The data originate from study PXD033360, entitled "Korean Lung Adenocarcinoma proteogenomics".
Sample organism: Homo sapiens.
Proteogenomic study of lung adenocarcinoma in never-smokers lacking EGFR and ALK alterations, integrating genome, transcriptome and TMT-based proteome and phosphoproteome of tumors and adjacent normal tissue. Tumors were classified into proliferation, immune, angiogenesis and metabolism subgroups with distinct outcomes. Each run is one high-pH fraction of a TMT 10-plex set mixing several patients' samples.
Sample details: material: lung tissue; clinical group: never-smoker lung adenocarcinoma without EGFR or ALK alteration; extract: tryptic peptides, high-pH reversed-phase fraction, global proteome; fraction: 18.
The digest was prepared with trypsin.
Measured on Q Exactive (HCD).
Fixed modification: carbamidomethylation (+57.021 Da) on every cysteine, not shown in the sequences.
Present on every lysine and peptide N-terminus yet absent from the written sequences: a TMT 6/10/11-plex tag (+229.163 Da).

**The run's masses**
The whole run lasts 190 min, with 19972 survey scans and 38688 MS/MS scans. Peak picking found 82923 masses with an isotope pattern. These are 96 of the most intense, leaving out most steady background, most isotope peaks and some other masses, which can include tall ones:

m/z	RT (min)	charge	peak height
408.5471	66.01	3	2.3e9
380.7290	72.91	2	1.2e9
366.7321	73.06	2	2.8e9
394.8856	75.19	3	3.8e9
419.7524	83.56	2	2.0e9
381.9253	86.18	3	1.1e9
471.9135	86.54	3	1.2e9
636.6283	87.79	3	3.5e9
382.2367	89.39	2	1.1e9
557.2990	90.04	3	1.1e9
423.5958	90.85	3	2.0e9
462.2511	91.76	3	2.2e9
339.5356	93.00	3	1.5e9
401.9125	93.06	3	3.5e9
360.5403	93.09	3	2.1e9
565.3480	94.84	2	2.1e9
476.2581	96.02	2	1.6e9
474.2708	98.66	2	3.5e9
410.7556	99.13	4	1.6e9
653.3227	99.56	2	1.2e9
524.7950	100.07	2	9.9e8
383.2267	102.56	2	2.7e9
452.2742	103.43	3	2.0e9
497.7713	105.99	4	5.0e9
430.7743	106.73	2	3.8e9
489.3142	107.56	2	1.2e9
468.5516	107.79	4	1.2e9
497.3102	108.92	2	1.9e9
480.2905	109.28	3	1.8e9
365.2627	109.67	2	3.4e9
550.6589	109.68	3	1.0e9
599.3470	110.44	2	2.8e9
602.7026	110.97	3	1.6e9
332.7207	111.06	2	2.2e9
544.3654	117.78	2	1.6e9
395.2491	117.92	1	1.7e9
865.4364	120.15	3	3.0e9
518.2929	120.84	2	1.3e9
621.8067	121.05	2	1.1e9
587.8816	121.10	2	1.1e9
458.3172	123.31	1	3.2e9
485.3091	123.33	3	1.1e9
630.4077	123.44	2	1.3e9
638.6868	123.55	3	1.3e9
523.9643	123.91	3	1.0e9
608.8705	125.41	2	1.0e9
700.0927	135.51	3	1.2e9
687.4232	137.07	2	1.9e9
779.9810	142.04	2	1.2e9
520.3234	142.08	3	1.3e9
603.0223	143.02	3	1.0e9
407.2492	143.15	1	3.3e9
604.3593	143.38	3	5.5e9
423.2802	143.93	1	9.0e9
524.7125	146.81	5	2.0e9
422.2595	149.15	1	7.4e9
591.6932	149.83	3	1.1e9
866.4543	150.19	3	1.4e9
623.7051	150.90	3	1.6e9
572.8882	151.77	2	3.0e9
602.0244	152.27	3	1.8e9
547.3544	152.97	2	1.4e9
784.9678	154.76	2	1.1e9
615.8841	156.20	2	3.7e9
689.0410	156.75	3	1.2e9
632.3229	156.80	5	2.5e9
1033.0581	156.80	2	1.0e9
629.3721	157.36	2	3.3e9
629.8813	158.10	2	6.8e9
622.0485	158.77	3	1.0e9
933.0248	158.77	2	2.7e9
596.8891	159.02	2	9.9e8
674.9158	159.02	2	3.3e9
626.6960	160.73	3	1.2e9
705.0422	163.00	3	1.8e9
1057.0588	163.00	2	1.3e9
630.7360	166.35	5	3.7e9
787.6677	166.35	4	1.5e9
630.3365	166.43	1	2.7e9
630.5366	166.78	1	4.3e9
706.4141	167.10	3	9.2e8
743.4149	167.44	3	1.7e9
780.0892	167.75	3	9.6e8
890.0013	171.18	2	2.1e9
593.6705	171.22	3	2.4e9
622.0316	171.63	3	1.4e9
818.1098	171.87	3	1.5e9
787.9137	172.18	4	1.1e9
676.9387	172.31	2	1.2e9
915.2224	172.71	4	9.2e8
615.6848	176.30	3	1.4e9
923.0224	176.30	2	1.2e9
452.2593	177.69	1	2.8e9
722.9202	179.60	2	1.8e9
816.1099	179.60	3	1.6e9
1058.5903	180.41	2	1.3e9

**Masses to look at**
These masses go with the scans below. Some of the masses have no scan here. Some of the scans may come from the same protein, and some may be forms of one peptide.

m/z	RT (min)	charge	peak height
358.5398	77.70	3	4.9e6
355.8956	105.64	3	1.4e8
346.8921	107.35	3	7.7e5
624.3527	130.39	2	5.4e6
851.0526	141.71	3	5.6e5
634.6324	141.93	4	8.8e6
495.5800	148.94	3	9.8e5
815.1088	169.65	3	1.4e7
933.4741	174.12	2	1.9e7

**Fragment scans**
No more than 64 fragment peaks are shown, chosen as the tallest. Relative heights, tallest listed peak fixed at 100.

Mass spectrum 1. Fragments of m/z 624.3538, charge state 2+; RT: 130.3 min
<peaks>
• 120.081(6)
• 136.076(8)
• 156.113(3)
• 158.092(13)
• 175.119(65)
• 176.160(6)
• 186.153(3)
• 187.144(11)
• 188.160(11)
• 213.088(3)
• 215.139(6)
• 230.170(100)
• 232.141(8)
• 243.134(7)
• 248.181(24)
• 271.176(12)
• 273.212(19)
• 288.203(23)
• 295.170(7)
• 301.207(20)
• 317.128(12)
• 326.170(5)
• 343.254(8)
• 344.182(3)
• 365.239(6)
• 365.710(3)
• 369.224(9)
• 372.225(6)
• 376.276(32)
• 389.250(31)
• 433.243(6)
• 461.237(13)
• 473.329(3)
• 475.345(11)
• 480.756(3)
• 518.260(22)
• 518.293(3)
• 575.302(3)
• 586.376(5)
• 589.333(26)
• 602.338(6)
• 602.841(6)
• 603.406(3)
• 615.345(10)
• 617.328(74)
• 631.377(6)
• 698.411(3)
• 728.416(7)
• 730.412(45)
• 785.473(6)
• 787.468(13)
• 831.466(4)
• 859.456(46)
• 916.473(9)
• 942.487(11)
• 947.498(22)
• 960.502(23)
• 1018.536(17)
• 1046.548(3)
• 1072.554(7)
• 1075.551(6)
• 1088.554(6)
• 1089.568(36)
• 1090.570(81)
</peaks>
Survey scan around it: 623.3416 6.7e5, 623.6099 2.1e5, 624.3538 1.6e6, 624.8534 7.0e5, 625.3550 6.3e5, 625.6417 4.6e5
Leading candidate: ACGVLETIR
Confidence: secure
Source protein: Unconventional myosin-Vb (MYO5B, Q9ULV0) (or a close relative)
What each peak is:
230.170	intact tag
617.328	b4
175.119	y1
859.456	b6
730.412	b5
389.250	y3
589.333	a4
288.203	y2
960.502	b7
518.260	b3
947.498	y8
301.207	b1
273.212	a1
461.237	b2
787.468	y7
158.092	y1-17
271.176	y2-17
317.128	internal CGV
942.487	b7-18
187.144	internal TI-28
615.345	p-18^2
243.134	internal LE
433.243	a2
631.377	y5
372.225	y3-17
215.139	internal TI
326.170	internal LET-18
831.466	a6
518.293	y4
344.182	internal LET

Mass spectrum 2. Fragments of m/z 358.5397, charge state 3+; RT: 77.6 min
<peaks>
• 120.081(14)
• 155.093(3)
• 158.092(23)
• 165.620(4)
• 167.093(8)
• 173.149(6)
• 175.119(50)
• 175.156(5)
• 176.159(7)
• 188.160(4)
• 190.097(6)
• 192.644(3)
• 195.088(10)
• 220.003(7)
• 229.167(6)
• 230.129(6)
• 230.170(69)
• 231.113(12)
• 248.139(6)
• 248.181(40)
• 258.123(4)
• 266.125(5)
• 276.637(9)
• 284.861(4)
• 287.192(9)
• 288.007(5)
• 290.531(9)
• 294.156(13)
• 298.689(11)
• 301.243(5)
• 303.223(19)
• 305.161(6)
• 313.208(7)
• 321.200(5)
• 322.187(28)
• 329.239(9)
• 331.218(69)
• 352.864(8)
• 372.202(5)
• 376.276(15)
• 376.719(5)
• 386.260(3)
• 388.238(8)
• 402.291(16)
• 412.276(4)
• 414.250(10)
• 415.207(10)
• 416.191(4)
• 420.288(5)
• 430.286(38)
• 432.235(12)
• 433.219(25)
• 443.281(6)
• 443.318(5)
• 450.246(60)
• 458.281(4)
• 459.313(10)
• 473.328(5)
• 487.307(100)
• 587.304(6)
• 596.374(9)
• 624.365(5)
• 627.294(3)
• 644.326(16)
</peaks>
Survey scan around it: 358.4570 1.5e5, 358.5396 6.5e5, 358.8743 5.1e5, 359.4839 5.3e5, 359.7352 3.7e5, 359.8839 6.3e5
Leading candidate: TVGHQFR
Confidence: secure
Source protein: Unconventional myosin-Vb (MYO5B, Q9ULV0) (or a close relative)
What each peak is:
487.307	b3
331.218	b1
230.170	intact tag
450.246	y3
175.119	y1
430.286	b2
322.187	y2
433.219	y3-17
158.092	y1-17
303.223	a1
644.326	y5
402.291	a2
120.081	immonium F
294.156	y4^2
432.235	y3-18
459.313	a3
195.088	internal GH
596.374	a4
167.093	internal GH-28
352.864	p-17^3
587.304	y4
305.161	y2-17
266.125	internal HQ
376.719	b5^2
372.202	y6^2
624.365	b4
412.276	b2-18
627.294	y5-17

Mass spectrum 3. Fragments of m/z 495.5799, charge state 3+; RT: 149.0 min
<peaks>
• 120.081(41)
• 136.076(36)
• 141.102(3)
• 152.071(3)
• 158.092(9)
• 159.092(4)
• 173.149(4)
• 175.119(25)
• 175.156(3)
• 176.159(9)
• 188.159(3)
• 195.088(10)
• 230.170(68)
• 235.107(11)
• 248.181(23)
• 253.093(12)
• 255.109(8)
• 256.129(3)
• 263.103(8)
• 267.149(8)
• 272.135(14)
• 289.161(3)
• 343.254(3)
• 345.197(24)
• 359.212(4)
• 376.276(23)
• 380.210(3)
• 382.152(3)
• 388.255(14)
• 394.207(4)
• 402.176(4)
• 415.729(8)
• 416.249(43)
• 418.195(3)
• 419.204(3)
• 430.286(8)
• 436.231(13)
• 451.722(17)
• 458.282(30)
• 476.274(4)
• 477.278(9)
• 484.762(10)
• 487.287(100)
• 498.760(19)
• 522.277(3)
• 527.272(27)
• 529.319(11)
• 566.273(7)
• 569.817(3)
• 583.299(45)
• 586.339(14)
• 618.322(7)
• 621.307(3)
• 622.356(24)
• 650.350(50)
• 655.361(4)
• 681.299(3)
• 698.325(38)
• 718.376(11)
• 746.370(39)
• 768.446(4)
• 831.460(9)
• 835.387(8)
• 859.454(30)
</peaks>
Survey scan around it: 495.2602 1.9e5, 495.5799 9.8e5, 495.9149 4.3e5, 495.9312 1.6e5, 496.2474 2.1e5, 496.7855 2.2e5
Leading candidate: WAYHDFFNR
Confidence: secure
Source protein: Unconventional myosin-Vb (MYO5B, Q9ULV0)
What each peak is:
487.287	b2
230.170	intact tag
650.350	b3
583.299	y4
416.249	b1
120.081	immonium F
698.325	y5
136.076	immonium Y
175.119	y1
622.356	a3
451.722	b5^2
272.135	y2-17
388.255	a1
436.231	y3
253.093	internal HD
235.107	internal AY
158.092	y1-17
835.387	y6
263.103	internal DF
566.273	y4-17
159.092	immonium W
394.207	b4^2
419.204	y3-17
289.161	y2
418.195	y6^2
681.299	y5-17

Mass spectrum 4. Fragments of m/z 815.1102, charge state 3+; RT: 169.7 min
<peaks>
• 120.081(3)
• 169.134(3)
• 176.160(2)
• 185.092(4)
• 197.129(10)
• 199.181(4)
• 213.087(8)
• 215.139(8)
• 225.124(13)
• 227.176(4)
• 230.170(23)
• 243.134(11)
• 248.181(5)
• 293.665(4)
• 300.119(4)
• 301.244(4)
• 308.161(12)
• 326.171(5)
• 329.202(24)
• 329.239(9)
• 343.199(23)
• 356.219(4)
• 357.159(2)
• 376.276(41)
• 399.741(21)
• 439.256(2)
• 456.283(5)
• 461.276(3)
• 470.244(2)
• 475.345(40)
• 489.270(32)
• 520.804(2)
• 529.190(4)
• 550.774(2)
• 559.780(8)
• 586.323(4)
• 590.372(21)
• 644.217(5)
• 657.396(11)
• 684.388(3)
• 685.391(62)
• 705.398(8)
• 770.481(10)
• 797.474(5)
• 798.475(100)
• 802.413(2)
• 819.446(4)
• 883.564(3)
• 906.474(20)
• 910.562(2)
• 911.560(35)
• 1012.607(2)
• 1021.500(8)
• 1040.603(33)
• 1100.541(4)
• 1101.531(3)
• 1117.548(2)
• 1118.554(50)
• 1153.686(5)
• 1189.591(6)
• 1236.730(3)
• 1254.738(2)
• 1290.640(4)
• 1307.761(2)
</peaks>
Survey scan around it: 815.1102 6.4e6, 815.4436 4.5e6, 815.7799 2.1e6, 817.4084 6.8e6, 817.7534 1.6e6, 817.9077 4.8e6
Leading candidate: VCPVLIELTAPDSNDDVK
Confidence: secure
Source protein: Serine/threonine-protein phosphatase 4 regulatory subunit 1 (PPP4R1, Q8TF05)
What each peak is:
798.475	b5
685.391	b4
1118.554	y8
376.276	y1
475.345	y2
911.560	b6
1040.603	b7
489.270	b2
230.170	intact tag
590.372	y3
906.474	y6
225.124	internal IE-18
657.396	a4
243.134	internal IE
197.129	internal PV
770.481	a5
329.239	b1
1021.500	y7
213.087	internal PD
215.139	internal LT
705.398	y4
559.780	y8^2
1189.591	y9
1153.686	b8
644.217	internal PDSNDD
300.119	internal PDS
1290.640	y10
301.244	a1
529.190	internal PDSND
819.446	y5
185.092	internal PD-28
199.181	internal LI-28
227.176	internal LI
586.323	b3
1100.541	y8-18
356.219	internal LIE
169.134	internal PV-28
883.564	a6
1101.531	y8-17
1236.730	b9-18
461.276	a2
470.244	internal CPVL
1012.607	a7
550.774	y8-18^2
1254.738	b9
357.159	internal CPV
1307.761	b10-18
802.413	y5-17

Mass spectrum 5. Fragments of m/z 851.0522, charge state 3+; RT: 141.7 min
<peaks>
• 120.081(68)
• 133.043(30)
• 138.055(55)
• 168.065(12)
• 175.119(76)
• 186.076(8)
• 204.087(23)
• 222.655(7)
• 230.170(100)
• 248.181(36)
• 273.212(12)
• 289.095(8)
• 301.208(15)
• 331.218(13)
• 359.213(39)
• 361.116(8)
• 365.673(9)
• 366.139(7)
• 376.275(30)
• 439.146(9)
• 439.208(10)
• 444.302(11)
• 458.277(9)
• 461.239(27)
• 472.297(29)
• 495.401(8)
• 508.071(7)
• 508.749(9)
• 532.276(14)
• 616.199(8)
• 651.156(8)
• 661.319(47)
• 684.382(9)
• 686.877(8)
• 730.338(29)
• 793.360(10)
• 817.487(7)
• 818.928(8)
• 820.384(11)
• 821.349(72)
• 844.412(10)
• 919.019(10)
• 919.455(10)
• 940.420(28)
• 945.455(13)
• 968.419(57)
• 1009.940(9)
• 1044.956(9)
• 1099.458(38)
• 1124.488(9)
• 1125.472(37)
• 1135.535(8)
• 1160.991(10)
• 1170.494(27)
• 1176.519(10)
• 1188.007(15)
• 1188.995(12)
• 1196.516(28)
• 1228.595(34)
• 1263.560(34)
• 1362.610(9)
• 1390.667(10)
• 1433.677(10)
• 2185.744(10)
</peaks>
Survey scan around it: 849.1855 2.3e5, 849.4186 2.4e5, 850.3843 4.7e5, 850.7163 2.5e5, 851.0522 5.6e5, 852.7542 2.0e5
Leading candidate: ACAECFMAVSCATCQEIRR via the M+2 peak
Confidence: secure
Source protein: Serine/threonine-protein phosphatase 4 regulatory subunit 1 (PPP4R1, Q8TF05)
What each peak is:
230.170	intact tag
175.119	y1
821.349	b5
120.081	immonium F
968.419	b6
661.319	b4
1099.458	b7
1263.560	y10-17
133.043	immonium C(cam)
940.420	a6
461.239	b2
1170.494	b8
301.208	b1
1188.007	b18^2
532.276	b3
331.218	y2
945.455	y7-17
273.212	a1
444.302	y3
844.412	y6-17
1176.519	y9-17
1433.677	y12-17
684.382	y5-17
1044.956	y17^2
439.146	internal CFM
508.749	y8-17^2
361.116	internal CAE
289.095	internal CQ
222.655	y3^2

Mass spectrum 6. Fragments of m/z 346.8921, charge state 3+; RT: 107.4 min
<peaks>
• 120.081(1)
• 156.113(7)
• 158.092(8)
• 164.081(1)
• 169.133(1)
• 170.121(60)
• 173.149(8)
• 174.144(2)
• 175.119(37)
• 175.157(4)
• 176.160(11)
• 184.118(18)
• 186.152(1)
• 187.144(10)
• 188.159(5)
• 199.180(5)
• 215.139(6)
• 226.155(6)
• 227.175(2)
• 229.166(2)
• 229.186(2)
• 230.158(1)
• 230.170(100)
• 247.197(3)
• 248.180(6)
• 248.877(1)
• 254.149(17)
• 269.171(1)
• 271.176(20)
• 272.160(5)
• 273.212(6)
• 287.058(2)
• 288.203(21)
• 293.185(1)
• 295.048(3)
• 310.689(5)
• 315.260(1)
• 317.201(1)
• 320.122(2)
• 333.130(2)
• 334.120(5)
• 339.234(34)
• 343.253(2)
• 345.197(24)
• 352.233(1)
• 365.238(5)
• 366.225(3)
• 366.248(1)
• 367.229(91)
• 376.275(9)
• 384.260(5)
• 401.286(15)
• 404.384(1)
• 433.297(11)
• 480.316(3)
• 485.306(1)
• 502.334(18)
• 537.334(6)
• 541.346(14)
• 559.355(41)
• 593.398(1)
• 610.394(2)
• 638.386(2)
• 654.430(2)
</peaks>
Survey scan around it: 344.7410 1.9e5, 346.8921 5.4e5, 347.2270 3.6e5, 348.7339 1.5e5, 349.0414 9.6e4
Leading candidate: HLGTLLR
Confidence: secure
Source protein: Chaperone Ric-8A (RIC8A, Q9NPQ8)
What each peak is:
230.170	intact tag
367.229	b1
559.355	y5
175.119	y1
339.234	a1
288.203	y2
271.176	y2-17
184.118	b1^2
502.334	y4
254.149	internal LGT-18
401.286	y3
541.346	y5-18
187.144	internal TL-28
158.092	y1-17
215.139	internal TL
537.334	b3
199.180	internal LL-28
384.260	y3-17
310.689	b4-18^2
272.160	internal LGT
480.316	b2
638.386	b4
227.175	internal LL
654.430	y6-18
269.171	b3^2
485.306	y4-17

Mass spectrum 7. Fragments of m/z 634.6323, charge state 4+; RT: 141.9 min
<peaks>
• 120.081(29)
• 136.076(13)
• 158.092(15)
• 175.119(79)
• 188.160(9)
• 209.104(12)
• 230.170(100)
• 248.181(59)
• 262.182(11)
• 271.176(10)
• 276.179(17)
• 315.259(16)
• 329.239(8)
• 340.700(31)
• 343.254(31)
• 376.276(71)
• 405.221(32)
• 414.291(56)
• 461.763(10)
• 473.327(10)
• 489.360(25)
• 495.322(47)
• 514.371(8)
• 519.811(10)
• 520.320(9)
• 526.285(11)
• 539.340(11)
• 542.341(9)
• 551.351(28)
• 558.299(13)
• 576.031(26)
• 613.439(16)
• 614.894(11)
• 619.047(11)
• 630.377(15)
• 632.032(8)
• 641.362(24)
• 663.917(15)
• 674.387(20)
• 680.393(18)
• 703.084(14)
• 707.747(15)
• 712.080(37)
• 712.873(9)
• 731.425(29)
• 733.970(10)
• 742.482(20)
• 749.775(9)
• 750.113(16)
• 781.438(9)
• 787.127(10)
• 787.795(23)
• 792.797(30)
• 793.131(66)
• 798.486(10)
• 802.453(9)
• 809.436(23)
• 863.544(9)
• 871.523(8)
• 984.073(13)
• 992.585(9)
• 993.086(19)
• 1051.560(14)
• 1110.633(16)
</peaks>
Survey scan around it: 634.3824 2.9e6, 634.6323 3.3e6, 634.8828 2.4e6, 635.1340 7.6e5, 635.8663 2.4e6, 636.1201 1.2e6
Leading candidate: LAHEELEVRKEEVLILR via the M+1 peak
Confidence: secure
Source protein: Unconventional myosin-Vb (MYO5B, Q9ULV0)
What each peak is:
230.170	intact tag
175.119	y1
414.291	b2
495.322	y10^3
712.080	b14^3
405.221	b5^2
340.700	b4^2
343.254	b1
731.425	y16^3
551.351	b3
576.031	y12^3
641.362	b12^3
809.436	b5
742.482	y6
674.387	b13^3
993.086	y14^2 13C
680.393	b4
276.179	b3^2
613.439	y5
315.259	a1
750.113	b15^3 13C
158.092	y1-17
707.747	y15^3
1051.560	b7
984.073	y14-17^2
209.104	internal AH
619.047	y13^3
614.894	y8^2
526.285	b7^2
798.486	y11-17^2
461.763	b6^2
271.176	y2-17
733.970	y10-17^2
992.585	y14^2
863.544	y12^2
781.438	a5
749.775	b15^3
871.523	y7
514.371	y4

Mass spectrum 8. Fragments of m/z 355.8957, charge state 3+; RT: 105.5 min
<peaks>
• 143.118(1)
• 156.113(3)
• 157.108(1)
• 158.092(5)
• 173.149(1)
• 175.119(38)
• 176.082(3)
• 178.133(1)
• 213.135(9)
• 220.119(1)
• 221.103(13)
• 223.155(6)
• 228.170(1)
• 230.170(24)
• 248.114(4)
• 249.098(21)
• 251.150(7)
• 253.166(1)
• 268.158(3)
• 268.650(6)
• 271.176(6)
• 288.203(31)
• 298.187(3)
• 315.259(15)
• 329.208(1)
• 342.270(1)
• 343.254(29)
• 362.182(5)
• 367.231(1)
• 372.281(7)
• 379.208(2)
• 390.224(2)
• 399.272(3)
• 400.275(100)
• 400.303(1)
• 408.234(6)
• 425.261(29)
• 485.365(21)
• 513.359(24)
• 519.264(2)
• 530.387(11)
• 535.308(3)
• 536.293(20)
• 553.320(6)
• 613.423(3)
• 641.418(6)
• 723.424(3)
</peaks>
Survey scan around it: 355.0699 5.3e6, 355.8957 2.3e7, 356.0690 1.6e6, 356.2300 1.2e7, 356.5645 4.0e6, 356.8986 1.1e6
Leading candidate: LGLQHLR
Confidence: secure
Source protein: ADP-ribosylation factor 5 (ARF5, P84085)
What each peak is:
400.275	b2
175.119	y1
288.203	y2
425.261	y3
343.254	b1
513.359	b3
230.170	intact tag
485.365	a3
536.293	y4-17
315.259	a1
213.135	y3^2
251.150	internal HL
372.281	a2
553.320	y4
408.234	y3-17
268.650	y4-17^2
641.418	b4
223.155	internal HL-28
271.176	y2-17
158.092	y1-17
535.308	y4-18
613.423	a4
723.424	y6
379.208	internal LQH
157.108	y1-18

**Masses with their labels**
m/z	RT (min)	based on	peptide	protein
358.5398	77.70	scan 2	TVGHQFR	MYO5B (or a close relative)
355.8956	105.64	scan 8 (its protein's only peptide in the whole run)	LGLQHLR	ARF5 (rests on one peptide)
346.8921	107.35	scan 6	HLGTLLR	RIC8A
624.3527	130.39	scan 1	ACGVLETIR	MYO5B (or a close relative)
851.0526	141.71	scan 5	ACAECFMAVSCATCQEIRR via the M+2 peak	PPP4R1
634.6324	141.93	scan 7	LAHEELEVRKEEVLILR via the M+1 peak	MYO5B
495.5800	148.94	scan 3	WAYHDFFNR	MYO5B
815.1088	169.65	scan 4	VCPVLIELTAPDSNDDVK	PPP4R1
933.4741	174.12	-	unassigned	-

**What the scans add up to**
- Scans 1, 2, 3 and 7: 4 peptides of Unconventional myosin-Vb (MYO5B, Q9ULV0). These scans cover residues 631-637, 680-688, 698-706 and 1249-1265 of its 1848 residues. 2 of the peptides could also come from a close relative.
- Scans 4 and 5: 2 peptides of Serine/threonine-protein phosphatase 4 regulatory subunit 1 (PPP4R1, Q8TF05). These scans cover residues 173-190 and 271-289 of its 950 residues.